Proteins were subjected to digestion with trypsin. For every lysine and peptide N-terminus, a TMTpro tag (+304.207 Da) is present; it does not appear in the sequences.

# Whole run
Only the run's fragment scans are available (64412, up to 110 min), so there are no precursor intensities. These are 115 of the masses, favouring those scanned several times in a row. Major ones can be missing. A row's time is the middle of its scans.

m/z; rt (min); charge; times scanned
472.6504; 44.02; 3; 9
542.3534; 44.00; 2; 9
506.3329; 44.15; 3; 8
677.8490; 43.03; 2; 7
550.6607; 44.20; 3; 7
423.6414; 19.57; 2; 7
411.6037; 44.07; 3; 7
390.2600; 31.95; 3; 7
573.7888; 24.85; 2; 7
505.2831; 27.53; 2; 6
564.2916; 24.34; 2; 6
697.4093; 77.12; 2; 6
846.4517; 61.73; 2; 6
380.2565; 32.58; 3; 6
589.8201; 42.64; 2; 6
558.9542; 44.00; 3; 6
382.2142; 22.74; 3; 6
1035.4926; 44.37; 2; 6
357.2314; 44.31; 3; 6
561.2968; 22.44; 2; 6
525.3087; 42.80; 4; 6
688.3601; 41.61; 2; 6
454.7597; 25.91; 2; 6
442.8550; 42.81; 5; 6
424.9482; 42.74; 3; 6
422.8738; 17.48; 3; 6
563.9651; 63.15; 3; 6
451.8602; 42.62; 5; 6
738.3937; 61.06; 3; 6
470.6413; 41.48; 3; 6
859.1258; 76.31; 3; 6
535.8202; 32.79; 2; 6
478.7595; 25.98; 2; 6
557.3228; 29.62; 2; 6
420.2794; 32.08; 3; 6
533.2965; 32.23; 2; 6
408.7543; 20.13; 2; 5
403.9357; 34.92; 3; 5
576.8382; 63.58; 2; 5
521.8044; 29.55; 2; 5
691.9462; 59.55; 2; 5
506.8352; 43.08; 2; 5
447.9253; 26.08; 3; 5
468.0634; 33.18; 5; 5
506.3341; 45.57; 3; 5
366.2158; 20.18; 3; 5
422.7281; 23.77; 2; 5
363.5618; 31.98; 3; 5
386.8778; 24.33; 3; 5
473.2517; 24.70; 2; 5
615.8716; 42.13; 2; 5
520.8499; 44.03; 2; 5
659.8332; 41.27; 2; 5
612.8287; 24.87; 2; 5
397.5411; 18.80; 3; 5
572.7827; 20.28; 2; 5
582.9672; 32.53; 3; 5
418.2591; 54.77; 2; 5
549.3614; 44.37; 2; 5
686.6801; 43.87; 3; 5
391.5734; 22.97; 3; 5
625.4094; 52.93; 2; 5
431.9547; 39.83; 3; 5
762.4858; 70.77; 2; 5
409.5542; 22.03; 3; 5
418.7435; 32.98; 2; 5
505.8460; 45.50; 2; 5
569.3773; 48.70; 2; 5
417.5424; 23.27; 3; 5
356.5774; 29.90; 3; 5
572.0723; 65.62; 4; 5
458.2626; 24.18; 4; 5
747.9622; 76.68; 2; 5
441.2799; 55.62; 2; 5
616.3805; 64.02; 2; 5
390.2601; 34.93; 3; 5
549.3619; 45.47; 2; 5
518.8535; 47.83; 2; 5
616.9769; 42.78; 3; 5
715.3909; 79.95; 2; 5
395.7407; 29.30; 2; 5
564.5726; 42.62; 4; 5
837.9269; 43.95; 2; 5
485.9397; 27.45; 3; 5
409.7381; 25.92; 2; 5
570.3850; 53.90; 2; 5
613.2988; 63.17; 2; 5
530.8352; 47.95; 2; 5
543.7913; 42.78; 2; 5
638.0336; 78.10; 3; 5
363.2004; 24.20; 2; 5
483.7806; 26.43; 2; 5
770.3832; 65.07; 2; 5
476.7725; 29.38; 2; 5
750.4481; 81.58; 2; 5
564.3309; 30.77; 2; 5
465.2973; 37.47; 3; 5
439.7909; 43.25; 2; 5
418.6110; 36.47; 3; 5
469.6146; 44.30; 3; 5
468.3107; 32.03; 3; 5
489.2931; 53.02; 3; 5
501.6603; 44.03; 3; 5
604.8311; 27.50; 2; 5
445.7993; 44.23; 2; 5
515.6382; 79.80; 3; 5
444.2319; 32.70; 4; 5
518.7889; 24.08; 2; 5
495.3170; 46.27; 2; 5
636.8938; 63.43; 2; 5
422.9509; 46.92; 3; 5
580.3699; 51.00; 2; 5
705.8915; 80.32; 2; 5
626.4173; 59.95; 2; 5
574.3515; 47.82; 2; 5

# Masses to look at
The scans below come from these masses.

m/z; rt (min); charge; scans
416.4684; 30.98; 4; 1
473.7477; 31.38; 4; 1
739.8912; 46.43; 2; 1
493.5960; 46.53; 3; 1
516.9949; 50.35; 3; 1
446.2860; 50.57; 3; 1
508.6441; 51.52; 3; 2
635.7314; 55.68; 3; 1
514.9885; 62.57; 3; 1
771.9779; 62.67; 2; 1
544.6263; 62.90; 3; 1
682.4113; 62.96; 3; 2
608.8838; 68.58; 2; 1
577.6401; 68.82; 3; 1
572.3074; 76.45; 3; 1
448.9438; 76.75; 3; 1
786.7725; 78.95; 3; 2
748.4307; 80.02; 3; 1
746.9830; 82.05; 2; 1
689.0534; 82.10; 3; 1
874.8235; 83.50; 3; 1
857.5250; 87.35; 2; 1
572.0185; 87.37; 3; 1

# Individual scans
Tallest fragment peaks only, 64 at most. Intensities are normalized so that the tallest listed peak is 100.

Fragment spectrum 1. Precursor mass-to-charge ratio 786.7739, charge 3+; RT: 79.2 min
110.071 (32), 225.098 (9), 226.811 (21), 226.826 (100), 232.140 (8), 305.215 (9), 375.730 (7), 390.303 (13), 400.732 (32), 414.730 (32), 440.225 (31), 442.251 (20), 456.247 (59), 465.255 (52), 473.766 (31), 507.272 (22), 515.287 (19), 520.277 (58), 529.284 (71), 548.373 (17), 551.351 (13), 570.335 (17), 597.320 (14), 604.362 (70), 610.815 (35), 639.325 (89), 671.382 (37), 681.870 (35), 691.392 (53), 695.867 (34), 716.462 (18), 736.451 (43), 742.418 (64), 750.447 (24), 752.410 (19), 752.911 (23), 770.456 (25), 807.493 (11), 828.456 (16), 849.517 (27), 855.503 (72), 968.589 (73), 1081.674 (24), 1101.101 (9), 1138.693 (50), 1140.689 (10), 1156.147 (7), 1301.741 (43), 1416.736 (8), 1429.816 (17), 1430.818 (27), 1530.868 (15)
Candidate: LADSHTQYGILLATLPQGR
Estimated probability: 99%
Not ruled out: n/a
Assigned peaks:
110.07 H immonium
225.10 internal-SH
232.14 y2
305.22 intact tag
390.30 a1
414.73 b5(2+)
440.23 y4-NH3
456.25 b6-H2O(2+)
465.26 b6(2+)
520.28 b7-H2O(2+)
529.28 b7(2+)
570.34 y5
604.36 b3
610.82 b8(2+)
639.33 b9(2+)
671.38 y6
691.39 b4
695.87 b10(2+)
742.42 y7
752.41 b11(2+)
752.91 b11(2+) iso1
828.46 b5
855.50 y8
968.59 y9
1081.67 y10
1138.69 y11
1429.82 y13
1430.82 y13 iso1
1530.87 y14
Probable co-eluting peptide: VFQAVQNTDLMAPSTK [z=3] - b2 551.35, y4 736.45, b4 750.45, y5 807.49, b5 849.52

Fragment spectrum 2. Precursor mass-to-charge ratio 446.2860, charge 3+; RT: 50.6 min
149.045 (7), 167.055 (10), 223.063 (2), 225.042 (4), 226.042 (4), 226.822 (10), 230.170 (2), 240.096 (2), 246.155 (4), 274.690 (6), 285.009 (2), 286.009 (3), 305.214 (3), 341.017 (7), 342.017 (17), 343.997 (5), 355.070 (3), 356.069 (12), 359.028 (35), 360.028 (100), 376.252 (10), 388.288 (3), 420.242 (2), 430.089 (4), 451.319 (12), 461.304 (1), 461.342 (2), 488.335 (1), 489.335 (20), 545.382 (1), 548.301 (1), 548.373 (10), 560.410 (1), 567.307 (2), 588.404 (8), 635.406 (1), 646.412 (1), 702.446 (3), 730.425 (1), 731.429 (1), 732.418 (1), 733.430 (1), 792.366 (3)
Candidate: ALVNSPK
Estimated probability: 99%
Not ruled out: n/a
Assigned peaks:
274.69 y2(2+)
305.21 intact tag
376.25 b1
451.32 y1
461.34 a2
489.34 b2
548.37 y2
560.41 a3
588.40 b3
635.41 y3
702.45 b4
732.42 y4-NH3

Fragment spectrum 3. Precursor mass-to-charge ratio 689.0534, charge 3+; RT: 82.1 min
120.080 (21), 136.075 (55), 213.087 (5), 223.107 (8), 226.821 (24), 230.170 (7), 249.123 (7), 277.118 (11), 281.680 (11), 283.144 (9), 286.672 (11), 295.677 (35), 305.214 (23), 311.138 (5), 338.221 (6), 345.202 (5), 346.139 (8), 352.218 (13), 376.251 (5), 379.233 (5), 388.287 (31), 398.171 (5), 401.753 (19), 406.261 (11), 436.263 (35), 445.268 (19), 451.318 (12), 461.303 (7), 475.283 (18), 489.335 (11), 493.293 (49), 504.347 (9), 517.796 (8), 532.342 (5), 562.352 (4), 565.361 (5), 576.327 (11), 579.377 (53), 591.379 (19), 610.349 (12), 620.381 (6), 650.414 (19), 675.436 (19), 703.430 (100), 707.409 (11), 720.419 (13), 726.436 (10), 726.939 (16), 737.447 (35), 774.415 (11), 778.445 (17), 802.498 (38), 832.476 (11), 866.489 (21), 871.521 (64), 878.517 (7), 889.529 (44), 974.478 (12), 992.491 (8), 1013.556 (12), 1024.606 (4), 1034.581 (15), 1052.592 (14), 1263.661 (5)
Candidate: TSPIVSYFESAKQ
Estimated probability: 99%
Not ruled out: n/a
Assigned peaks:
120.08 F immonium
136.08 Y immonium
249.12 internal-FE-CO
277.12 internal-FE
281.68 y2-NH3(2+)
283.14 internal-YF-CO
305.21 intact tag
311.14 internal-YF
398.17 internal-SYF
406.26 b1
475.28 b2-H2O
493.29 b2
504.35 internal-AK
562.35 a3
579.38 y2
591.38 internal-SAK
650.41 y3
675.44 a4
703.43 b4
720.42 y4-NH3
737.45 y4
802.50 b5
866.49 y5
871.52 b6-H2O
889.53 b6
1013.56 y6
1034.58 b7-H2O
1052.59 b7
1263.66 y8

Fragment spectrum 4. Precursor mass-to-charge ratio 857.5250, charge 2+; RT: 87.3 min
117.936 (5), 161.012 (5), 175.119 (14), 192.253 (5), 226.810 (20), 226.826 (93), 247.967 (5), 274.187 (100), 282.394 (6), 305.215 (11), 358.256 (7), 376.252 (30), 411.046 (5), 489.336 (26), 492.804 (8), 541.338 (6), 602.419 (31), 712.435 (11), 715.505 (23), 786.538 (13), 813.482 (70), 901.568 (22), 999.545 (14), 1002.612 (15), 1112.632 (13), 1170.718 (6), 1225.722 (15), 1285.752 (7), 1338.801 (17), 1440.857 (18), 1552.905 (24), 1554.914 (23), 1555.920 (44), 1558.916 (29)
Candidate: ALLIADTPIIDVR
Estimated probability: 99%
Not ruled out: n/a
Assigned peaks:
175.12 y1
274.19 y2
305.22 intact tag
376.25 b1
489.34 b2
602.42 b3
712.44 y6
715.51 b4
786.54 b5
813.48 y7
901.57 b6
999.55 y9
1002.61 b7
1112.63 y10
1225.72 y11
1338.80 y12
1440.86 b11

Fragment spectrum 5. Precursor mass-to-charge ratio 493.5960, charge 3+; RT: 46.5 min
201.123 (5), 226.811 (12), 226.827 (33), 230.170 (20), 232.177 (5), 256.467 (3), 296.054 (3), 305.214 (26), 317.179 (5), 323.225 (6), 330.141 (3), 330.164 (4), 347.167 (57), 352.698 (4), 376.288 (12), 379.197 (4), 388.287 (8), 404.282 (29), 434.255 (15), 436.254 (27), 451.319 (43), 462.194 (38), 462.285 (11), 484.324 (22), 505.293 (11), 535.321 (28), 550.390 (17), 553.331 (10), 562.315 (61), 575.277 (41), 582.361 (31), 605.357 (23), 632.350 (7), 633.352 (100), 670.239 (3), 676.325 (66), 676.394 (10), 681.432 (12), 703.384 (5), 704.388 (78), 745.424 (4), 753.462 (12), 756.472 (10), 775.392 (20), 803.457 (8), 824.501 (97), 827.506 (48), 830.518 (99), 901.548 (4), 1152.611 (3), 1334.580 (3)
Candidate: EAGAAVTLDGDR
Estimated probability: 99%
Not ruled out: n/a
Assigned peaks:
201.12 internal-VT
305.21 intact tag
330.14 y3-NH3
330.16 internal-TLD
347.17 y3
379.20 y7-H2O(2+)
434.26 b1
462.19 y4
505.29 b2
562.32 b3
575.28 y5
605.36 a4
633.35 b4
676.33 y6
676.39 a5
704.39 b5
775.39 y7
803.46 b6

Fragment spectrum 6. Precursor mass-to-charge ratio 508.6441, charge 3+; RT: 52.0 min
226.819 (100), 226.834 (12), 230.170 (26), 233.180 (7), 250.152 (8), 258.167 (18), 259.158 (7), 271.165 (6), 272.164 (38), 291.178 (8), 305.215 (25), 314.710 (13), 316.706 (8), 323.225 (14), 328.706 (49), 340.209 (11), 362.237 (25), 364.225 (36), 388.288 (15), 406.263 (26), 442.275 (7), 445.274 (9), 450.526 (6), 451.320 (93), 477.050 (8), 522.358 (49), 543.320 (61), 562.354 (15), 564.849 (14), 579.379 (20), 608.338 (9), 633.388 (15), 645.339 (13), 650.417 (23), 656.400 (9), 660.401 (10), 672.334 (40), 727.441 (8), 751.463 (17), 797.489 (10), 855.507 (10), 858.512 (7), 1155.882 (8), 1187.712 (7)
Candidate: THLAFQAK
Estimated probability: 99%
Not ruled out: n/a
Assigned peaks:
272.16 b2(2+)
305.22 intact tag
328.71 b3(2+)
364.23 b4(2+)
406.26 b1
451.32 y1
522.36 y2
543.32 b2
633.39 y3-NH3
650.42 y3
656.40 b3
727.44 b4
797.49 y4

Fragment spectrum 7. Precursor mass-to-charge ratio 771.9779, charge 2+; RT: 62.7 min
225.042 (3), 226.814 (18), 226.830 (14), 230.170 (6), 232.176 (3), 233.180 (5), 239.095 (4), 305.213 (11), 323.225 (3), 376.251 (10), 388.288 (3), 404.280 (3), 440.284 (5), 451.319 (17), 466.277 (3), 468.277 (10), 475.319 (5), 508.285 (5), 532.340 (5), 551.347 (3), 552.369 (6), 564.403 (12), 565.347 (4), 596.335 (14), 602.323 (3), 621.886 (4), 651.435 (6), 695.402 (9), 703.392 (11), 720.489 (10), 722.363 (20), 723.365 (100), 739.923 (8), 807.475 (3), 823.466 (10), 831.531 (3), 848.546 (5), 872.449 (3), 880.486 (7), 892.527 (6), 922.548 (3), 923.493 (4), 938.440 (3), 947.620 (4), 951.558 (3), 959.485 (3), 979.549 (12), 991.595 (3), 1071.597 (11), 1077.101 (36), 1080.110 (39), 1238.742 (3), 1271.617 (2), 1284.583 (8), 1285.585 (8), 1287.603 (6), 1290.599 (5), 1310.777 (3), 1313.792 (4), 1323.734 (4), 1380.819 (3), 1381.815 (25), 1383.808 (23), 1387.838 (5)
Candidate: YQVQGVLK
Estimated probability: 99%
Not ruled out: n/a
Assigned peaks:
305.21 intact tag
440.28 a1
451.32 y1
468.28 b1
564.40 y2
596.34 b2
695.40 b3
720.49 y4
823.47 b4
831.53 y5-NH3
848.55 y5
880.49 b5
947.62 y6
951.56 a6
979.55 b6

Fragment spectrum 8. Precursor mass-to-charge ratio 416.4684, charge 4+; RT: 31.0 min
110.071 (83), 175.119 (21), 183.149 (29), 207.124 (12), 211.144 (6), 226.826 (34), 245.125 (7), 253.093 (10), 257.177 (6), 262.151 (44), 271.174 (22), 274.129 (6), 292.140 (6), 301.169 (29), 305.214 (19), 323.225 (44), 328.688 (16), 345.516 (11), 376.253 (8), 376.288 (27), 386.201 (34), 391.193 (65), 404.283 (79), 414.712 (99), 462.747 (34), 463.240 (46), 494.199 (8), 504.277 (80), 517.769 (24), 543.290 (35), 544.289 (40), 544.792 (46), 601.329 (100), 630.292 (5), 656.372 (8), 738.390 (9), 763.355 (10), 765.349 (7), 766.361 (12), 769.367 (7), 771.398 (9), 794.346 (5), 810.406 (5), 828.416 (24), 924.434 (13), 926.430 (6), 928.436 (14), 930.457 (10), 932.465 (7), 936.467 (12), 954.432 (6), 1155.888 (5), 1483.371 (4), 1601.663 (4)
Candidate: VHDDGPHPIESR
Estimated probability: 65%
Not ruled out: VHDDGPHPLESR (prob. 35%)
Assigned peaks, taking the likeliest candidate:
110.07 H immonium
175.12 y1
183.15 internal-PI-CO
211.14 internal-PI
245.13 y2-NH3
253.09 internal-HD
262.15 y2
271.17 b2(2+)
292.14 internal-GPH
301.17 y5(2+)
305.21 intact tag
328.69 b3(2+)
376.29 a1
386.20 b4(2+)
391.19 y3
404.28 b1
414.71 b5(2+)
463.24 b6(2+)
504.28 y4
601.33 y5
630.29 y11(2+)
656.37 b3
738.39 y6
771.40 b4
810.41 b5-H2O
828.42 b5

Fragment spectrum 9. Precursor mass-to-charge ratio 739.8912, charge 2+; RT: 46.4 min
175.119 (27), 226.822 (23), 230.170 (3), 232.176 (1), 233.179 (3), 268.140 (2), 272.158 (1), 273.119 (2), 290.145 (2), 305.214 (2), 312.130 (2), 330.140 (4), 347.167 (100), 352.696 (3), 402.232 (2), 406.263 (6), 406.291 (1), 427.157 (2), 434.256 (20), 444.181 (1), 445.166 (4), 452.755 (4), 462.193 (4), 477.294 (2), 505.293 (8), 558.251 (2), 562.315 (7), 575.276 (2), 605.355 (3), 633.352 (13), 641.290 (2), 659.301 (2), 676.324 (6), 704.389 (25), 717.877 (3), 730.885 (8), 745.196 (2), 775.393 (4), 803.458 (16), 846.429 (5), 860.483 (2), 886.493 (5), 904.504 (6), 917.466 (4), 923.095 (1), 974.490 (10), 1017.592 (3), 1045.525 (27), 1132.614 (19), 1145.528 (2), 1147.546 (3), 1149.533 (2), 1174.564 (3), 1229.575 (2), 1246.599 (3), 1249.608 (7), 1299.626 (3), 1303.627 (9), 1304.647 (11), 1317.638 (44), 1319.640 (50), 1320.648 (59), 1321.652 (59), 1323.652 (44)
The same neutral mass as scan 5, in a different charge state and at about the same time. Shared peaks include scan 5's b4, b5, b6, y3, y4, y5, y6 and y7.
Candidate: EAGAAVTLDGDR
Estimated probability: 99%
Not ruled out: n/a
Assigned peaks:
175.12 y1
272.16 internal-AVT
273.12 y2-NH3
290.15 y2
305.21 intact tag
330.14 y3-NH3
347.17 y3
406.26 a1
434.26 b1
444.18 y4-H2O
445.17 y4-NH3
462.19 y4
477.29 a2
505.29 b2
558.25 y5-NH3
562.32 b3
575.28 y5
605.36 a4
633.35 b4
659.30 y6-NH3
676.32 y6
704.39 b5
730.89 parent-H2O(2+)
775.39 y7
803.46 b6
846.43 y8
886.49 b7-H2O
904.50 b7
917.47 y9
974.49 y10
1017.59 b8
1045.53 y11
1132.61 b9

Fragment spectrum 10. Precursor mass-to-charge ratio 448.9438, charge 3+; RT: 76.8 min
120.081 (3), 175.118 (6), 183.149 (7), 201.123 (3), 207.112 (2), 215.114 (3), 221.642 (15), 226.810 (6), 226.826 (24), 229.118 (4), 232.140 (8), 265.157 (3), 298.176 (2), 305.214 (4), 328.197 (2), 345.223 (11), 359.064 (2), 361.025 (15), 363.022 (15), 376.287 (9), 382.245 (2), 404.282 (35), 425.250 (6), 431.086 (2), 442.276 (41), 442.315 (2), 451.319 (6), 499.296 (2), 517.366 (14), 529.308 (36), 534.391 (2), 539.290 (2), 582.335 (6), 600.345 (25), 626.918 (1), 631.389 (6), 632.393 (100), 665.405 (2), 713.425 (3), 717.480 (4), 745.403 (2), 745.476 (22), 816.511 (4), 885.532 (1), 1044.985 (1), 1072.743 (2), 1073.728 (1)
Candidate: VLDLASPIGR
Estimated probability: 99%
Not ruled out: n/a
Assigned peaks:
175.12 y1
201.12 internal-LD-CO
215.11 y2-NH3
221.64 y4(2+)
229.12 internal-LD
232.14 y2
265.16 y5(2+)
298.18 internal-SPI
305.21 intact tag
328.20 y3-NH3
345.22 y3
376.29 a1
404.28 b1
425.25 y4-NH3
442.28 y4
517.37 b2
529.31 y5
582.34 y6-H2O
600.35 y6
632.39 b3
713.43 y7
717.48 a4
745.48 b4
816.51 b5
885.53 b6-H2O

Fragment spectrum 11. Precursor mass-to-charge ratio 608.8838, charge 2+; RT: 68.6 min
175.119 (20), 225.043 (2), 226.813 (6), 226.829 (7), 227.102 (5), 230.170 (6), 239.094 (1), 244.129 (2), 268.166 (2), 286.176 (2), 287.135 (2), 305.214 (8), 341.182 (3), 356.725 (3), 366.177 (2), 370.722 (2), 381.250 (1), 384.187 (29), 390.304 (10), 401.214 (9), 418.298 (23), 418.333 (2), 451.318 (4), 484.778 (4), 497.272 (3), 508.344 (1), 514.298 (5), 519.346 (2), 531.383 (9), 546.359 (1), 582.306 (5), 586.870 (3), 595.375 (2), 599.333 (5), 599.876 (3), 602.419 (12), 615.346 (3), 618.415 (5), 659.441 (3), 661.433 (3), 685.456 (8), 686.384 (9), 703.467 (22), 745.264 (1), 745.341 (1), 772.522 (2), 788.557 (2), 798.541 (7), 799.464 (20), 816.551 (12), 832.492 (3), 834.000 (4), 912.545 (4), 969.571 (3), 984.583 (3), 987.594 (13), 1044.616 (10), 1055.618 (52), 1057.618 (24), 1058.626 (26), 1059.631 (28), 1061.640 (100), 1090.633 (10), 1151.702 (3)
Candidate: ILATLPER
Estimated probability: 95%
Not ruled out: n/a
Assigned peaks:
175.12 y1
268.17 internal-LAT-H2O
286.18 internal-LAT
287.14 y2-NH3
305.21 intact tag
384.19 y3-NH3
390.30 a1
401.21 y3
418.30 b1
497.27 y4-NH3
514.30 y4
531.38 b2
599.88 parent-H2O(2+)
602.42 b3
615.35 y5
685.46 b4-H2O
686.38 y6
703.47 b4
788.56 a5
798.54 b5-H2O
799.46 y7
816.55 b5

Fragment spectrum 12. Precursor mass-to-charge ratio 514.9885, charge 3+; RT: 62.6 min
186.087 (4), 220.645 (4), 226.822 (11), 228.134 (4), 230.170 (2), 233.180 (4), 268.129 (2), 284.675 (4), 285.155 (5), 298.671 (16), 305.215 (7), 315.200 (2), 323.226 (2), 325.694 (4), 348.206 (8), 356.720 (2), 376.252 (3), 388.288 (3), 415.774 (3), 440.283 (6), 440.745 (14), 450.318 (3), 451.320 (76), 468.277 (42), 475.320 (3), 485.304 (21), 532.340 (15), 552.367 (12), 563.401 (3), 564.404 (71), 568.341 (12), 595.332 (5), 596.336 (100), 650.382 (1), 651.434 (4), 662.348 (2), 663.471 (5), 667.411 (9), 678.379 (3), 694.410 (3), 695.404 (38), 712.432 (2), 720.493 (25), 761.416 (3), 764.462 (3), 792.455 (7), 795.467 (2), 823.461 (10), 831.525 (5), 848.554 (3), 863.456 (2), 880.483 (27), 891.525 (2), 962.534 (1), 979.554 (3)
Same neutral mass as scan 7, at another charge and at about the same time. The peaks in common include scan 7's b3, b4, b5, b6, y1, y2, y4 and y5.
Candidate: YQVQGVLK
Estimated probability: 99%
Not ruled out: n/a
Assigned peaks:
186.09 internal-QG
228.13 internal-QV
285.16 internal-VQG
305.22 intact tag
440.28 a1
451.32 y1
468.28 b1
564.40 y2
568.34 a2
596.34 b2
663.47 y3
667.41 a3
678.38 b3-NH3
695.40 b3
720.49 y4
795.47 a4
823.46 b4
831.53 y5-NH3
848.55 y5
863.46 b5-NH3
880.48 b5
962.53 b6-NH3
979.55 b6
Probable co-eluting peptide: AVGPYVVTK [z=3] - b2 475.32, b3 532.34, y2 552.37, y3 651.43, b5 792.46, b6 891.53

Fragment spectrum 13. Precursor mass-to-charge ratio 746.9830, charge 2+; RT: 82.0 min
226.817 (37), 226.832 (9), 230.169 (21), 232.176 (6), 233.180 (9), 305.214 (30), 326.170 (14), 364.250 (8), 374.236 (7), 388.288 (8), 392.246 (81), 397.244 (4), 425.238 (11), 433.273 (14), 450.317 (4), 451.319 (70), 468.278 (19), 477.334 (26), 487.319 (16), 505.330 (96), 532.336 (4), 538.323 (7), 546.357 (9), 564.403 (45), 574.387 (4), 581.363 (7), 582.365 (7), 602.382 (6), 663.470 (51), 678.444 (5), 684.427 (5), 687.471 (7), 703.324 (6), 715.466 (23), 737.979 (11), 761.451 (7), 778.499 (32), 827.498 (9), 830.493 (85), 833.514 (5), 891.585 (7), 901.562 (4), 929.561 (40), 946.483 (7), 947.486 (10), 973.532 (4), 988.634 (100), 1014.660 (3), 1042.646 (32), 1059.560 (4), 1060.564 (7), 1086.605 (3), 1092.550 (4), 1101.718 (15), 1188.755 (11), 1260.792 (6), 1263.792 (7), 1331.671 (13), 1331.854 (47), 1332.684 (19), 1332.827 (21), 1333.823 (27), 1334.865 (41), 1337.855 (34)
Candidate: SLPIDVLK
Estimated probability: 99%
Not ruled out: n/a
Assigned peaks:
305.21 intact tag
326.17 internal-PID
364.25 a1
392.25 b1
425.24 internal-PIDV
451.32 y1
477.33 a2
487.32 b2-H2O
505.33 b2
538.32 internal-PIDVL
564.40 y2
574.39 a3
602.38 b3
663.47 y3
687.47 a4
715.47 b4
737.98 parent-H2O(2+)
778.50 y4
830.49 b5
891.59 y5
901.56 a6
929.56 b6
988.63 y6
1042.65 b7
1101.72 y7
Probable co-eluting peptide: NITQPDLWAGYNLK [z=3] - b2 532.34, y3 678.44, b4 761.45, b6 973.53, b7 1086.61

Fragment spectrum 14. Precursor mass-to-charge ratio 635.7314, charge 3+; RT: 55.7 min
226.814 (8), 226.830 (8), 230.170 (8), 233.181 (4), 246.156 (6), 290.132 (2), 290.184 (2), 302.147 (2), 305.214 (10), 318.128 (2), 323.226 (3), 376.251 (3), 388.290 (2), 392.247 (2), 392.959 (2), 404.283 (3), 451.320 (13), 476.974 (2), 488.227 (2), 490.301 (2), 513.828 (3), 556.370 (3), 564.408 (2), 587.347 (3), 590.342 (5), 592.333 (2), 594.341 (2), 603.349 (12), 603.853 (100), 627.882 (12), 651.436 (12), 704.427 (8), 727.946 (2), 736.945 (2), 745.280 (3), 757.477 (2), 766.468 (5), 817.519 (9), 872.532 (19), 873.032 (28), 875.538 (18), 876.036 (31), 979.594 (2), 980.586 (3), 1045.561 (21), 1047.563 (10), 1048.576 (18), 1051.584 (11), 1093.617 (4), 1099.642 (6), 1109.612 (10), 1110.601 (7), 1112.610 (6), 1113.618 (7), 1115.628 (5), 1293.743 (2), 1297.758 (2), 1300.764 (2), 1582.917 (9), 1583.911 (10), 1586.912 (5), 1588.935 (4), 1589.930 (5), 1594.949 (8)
Candidate: STTKLDSIK
Estimated probability: 90%
Not ruled out: n/a
Assigned peaks:
305.21 intact tag
392.25 b1
451.32 y1
513.83 b4(2+)
564.41 y2
594.34 b3
627.88 b6(2+)
651.44 y3
727.95 b8(2+)
757.48 y8(2+)
766.47 y4

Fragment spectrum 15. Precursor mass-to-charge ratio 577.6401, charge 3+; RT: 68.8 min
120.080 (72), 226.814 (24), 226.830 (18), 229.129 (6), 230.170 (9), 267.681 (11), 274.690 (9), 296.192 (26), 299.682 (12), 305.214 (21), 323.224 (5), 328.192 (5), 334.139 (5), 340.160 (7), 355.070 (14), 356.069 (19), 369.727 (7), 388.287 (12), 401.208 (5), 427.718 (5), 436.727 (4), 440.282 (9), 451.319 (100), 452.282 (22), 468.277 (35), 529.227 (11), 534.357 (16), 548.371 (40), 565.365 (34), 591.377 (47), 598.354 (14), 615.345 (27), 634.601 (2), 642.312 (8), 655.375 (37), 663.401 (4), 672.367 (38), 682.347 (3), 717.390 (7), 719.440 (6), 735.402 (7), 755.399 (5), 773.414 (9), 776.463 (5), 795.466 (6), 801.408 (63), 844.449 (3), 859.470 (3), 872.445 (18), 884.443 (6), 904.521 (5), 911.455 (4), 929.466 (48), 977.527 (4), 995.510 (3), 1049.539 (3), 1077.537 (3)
Candidate: YFGEAGFGM(+15.99)K
Estimated probability: 99%
Not ruled out: n/a
Assigned peaks:
120.08 F immonium
267.68 y2-CH4SO(2+)
296.19 y3-CH4SO(2+)
299.68 y2(2+)
305.21 intact tag
328.19 y3(2+)
334.14 internal-FGE
440.28 a1
451.32 y1
468.28 b1
534.36 y2-CH4SO
591.38 y3-CH4SO
598.35 y2
615.35 b2
655.38 y3
672.37 b3
773.41 a4
795.47 y5-CH4SO
801.41 b4
844.45 a5
859.47 y5
872.45 b5
911.46 b6-H2O
929.47 b6
Probable co-eluting peptide: FLPGGQYDPK [z=3] - y2 548.37, b2 565.37, y3 663.40, b4 719.44, b5 776.46, b6 904.52

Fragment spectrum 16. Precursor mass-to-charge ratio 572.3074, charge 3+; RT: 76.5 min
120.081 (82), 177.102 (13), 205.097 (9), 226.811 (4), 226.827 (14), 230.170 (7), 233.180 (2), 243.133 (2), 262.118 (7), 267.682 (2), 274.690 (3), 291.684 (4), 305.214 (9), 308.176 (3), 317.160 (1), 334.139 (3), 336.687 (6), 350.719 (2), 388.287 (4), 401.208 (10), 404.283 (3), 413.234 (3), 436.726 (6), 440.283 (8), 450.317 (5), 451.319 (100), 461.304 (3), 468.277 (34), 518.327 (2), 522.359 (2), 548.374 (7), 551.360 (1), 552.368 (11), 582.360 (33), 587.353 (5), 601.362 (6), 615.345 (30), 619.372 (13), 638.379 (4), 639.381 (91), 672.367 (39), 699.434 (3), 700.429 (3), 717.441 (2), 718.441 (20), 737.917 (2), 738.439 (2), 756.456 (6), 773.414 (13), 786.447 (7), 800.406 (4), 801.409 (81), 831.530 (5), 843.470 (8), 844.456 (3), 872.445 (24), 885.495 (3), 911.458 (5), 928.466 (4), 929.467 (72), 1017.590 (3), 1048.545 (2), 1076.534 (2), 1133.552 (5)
Against scan 15, this peptide measures about 16.00 Da lighter. Shared peaks include scan 15's b1, b2, b3, b4, b5, b6 and y1. Moved by the same mass, divided by the ion's charge: that scan's y2 to 582.36, y2(2+) to 291.68, y3 to 639.38, y5 to 843.47.
Candidate: YFGEAGFGMK
Estimated probability: 99%
Not ruled out: n/a
Assigned peaks:
120.08 F immonium
177.10 internal-FG-CO
205.10 internal-FG
262.12 internal-GFG
291.68 y2(2+)
305.21 intact tag
334.14 internal-FGE
440.28 a1
451.32 y1
468.28 b1
582.36 y2
587.35 a2
615.35 b2
639.38 y3
672.37 b3
773.41 a4
786.45 y4
801.41 b4
843.47 y5
844.46 a5
872.45 b5
911.46 b6-H2O
929.47 b6
1048.55 a7
1076.53 b7
1133.55 b8

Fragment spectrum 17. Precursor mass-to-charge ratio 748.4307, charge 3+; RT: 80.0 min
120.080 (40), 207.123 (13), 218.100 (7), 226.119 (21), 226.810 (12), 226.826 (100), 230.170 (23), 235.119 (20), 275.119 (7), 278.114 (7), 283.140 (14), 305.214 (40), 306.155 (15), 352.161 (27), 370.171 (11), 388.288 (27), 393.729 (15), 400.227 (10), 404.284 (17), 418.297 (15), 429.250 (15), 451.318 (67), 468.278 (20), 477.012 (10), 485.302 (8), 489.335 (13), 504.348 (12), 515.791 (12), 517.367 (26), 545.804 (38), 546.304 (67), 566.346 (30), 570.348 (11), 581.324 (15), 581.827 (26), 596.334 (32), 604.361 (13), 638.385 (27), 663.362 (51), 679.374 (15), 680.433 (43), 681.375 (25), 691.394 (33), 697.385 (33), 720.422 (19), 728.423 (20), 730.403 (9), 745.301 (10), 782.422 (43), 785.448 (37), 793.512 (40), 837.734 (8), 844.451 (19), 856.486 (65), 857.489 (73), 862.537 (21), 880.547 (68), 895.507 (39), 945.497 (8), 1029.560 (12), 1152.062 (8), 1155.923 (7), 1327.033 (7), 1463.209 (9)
Candidate: VIYLSPQGSVLTDDK
Estimated probability: 99%
Not ruled out: n/a
Assigned peaks:
283.14 internal-PQG
305.21 intact tag
370.17 internal-SPQG
404.28 b1
451.32 y1
517.37 b2
566.35 y2
663.36 y3-H2O
680.43 b3
681.38 y3
782.42 y4
793.51 b4
862.54 b5-H2O
880.55 b5
895.51 y5

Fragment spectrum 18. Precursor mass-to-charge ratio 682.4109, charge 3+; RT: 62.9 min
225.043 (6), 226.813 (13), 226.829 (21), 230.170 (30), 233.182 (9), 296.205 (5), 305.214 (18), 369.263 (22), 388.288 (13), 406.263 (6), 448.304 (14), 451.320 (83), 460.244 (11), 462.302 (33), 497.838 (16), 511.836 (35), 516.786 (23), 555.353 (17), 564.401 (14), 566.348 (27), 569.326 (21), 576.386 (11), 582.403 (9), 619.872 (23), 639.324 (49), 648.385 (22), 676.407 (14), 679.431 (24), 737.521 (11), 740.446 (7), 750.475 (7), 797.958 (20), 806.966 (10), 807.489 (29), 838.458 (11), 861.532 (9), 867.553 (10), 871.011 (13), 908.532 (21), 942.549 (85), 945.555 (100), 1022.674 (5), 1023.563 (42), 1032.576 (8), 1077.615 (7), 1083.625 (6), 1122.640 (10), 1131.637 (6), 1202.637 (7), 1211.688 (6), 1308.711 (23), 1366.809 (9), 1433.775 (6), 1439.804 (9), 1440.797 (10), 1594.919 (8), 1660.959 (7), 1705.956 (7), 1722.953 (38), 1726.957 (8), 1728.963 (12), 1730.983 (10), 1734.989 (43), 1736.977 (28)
Candidate: KWVSEGALDK
Estimated probability: 99%
Not ruled out: n/a
Assigned peaks:
305.21 intact tag
369.26 b1(2+)
451.32 y1
462.30 b2(2+)
511.84 b3(2+)
555.35 b4(2+)
566.35 y2
619.87 b5(2+)
648.39 b6(2+)
676.41 parent-H2O(3+)
679.43 y3
737.52 b1
740.45 b8(2+)
750.48 y4
797.96 b9(2+)
807.49 y5
1022.67 b3
1023.56 y7
1122.64 y8
1308.71 y9
1366.81 b7
1594.92 b9

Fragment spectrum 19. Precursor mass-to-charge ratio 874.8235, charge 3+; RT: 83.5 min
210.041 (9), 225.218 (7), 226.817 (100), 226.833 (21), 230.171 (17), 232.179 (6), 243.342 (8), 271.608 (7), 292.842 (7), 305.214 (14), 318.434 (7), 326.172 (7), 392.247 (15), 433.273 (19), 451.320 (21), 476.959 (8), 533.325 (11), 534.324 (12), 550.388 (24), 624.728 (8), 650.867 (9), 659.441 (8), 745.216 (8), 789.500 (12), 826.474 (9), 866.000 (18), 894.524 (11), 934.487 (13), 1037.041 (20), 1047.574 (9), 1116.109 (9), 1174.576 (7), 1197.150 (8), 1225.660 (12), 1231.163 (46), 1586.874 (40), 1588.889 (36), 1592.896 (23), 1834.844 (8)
Candidate: SWQEVLPRPFLNGEDVK
Estimated probability: 90%
Not ruled out: n/a
Assigned peaks:
305.21 intact tag
392.25 b1
451.32 y1
550.39 y2
650.87 b8(2+)
894.52 y13(2+)
934.49 b5
1037.04 b15(2+)
1047.57 b6
1116.11 y16(2+)
1225.66 y8

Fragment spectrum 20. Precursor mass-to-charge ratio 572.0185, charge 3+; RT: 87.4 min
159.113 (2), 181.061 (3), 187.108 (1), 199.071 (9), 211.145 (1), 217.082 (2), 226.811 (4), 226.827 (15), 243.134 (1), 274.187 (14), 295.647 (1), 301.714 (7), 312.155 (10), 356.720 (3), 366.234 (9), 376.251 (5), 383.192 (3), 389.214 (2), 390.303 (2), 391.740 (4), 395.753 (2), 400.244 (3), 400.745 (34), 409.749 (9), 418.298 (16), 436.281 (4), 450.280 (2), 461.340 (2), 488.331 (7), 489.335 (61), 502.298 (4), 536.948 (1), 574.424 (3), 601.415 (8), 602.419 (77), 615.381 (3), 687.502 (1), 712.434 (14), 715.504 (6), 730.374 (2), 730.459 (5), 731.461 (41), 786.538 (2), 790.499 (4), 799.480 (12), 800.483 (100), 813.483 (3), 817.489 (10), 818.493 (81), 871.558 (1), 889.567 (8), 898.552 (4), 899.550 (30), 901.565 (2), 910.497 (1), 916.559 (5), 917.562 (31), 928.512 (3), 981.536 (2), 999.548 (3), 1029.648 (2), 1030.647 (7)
The same neutral mass as scan 4, in a different charge state and at about the same time. Recurring here: that scan's b3, b4, b5, b6, y2, y6, y7 and y9.
Candidate: ALLIADTPIIDVR
Estimated probability: 99%
Not ruled out: n/a
Assigned peaks:
274.19 y2
356.72 y6(2+)
376.25 b1
389.21 y3
461.34 a2
489.34 b2
502.30 y4
574.42 a3
602.42 b3
615.38 y5
712.43 y6
715.50 b4
786.54 b5
813.48 y7
901.57 b6
910.50 y8-H2O
928.51 y8
981.54 y9-H2O
999.55 y9

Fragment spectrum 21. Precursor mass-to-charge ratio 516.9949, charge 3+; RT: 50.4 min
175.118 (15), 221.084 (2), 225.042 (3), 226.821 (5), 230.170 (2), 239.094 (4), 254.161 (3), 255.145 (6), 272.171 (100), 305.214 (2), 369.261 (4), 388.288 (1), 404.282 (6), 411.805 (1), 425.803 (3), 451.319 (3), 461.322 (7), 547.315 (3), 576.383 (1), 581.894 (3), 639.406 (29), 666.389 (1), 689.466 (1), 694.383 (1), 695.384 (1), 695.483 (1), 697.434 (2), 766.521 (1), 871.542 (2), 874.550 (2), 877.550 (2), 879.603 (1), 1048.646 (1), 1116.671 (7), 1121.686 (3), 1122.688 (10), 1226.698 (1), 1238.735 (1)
Candidate: KIALQDPR
Estimated probability: 90%
Not ruled out: n/a
Assigned peaks:
175.12 y1
254.16 y2-H2O
255.15 y2-NH3
272.17 y2
305.21 intact tag
369.26 b1(2+)
425.80 b2(2+)
461.32 b3(2+)
581.89 b5(2+)
639.41 b6(2+)

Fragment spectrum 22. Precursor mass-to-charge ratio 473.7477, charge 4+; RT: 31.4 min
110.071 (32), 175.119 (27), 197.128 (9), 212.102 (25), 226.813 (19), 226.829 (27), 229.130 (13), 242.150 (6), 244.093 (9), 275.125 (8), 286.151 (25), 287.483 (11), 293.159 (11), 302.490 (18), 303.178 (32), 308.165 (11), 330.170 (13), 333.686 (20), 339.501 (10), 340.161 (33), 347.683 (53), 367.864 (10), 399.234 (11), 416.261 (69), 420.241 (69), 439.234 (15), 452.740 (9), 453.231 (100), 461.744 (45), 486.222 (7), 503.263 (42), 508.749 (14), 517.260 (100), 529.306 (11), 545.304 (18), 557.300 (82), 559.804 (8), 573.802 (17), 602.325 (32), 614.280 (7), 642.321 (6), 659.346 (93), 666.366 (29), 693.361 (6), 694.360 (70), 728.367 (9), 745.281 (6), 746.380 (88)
Candidate: DHHPNQLSGGELQR
Estimated probability: 99%
Not ruled out: n/a
Assigned peaks:
110.07 H immonium
175.12 y1
212.10 internal-PN
242.15 internal-QL
244.09 internal-GGE
275.13 internal-HH
286.15 y2-NH3
302.49 b5(3+)
303.18 y2
340.16 internal-PNQ
347.68 b3(2+)
399.23 y3-NH3
416.26 y3
420.24 b1
453.23 b5(2+)
486.22 internal-HHPN
508.75 b6-NH3(2+)
517.26 b6(2+)
529.31 a2
545.30 y4
557.30 b2
573.80 b7(2+)
602.33 y5
642.32 y6-NH3
659.35 y6
666.37 a3
694.36 b3
728.37 y7-H2O
746.38 y7

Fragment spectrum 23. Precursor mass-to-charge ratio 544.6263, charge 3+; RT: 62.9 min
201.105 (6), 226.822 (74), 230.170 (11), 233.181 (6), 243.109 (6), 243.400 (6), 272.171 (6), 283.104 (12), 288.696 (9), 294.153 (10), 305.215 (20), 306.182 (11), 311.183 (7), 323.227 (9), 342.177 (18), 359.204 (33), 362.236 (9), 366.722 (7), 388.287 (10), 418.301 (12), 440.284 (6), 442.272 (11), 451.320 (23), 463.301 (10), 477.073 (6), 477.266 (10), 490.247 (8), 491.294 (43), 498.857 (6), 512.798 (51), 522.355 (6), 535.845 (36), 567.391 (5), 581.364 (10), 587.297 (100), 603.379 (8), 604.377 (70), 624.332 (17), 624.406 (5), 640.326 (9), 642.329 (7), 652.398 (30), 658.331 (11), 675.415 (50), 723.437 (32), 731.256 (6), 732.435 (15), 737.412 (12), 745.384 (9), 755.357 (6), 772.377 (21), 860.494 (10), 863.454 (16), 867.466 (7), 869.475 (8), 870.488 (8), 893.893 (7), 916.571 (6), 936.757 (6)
Candidate: WLAGQNAPMPSR
Estimated probability: 99%
Not ruled out: n/a
Assigned peaks:
243.11 internal-QN
294.15 y5(2+)
305.22 intact tag
342.18 y3-NH3
359.20 y3
463.30 a1
490.25 y4
491.29 b1
587.30 y5
604.38 b2
640.33 y6-H2O
658.33 y6
675.42 b3
732.44 b4
755.36 y7-NH3
772.38 y7
860.49 b5

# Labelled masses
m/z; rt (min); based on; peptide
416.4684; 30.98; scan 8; VHDDGPHPIESR (I or L uncertain)
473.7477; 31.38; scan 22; DHHPNQLSGGELQR
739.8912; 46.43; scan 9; EAGAAVTLDGDR
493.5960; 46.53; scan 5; EAGAAVTLDGDR
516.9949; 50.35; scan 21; KIALQDPR
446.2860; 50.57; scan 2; ALVNSPK
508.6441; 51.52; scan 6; THLAFQAK
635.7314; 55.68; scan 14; STTKLDSIK
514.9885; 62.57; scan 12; YQVQGVLK
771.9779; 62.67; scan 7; YQVQGVLK
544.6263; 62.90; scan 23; WLAGQNAPMPSR
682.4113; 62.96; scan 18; KWVSEGALDK
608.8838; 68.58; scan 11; ILATLPER
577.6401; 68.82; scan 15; YFGEAGFGM(+15.99)K
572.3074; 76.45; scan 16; YFGEAGFGMK
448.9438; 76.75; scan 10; VLDLASPIGR
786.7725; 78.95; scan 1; LADSHTQYGILLATLPQGR
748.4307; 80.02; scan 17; VIYLSPQGSVLTDDK
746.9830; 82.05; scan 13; SLPIDVLK
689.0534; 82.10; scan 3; TSPIVSYFESAKQ
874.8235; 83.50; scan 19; SWQEVLPRPFLNGEDVK
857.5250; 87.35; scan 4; ALLIADTPIIDVR
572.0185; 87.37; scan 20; ALLIADTPIIDVR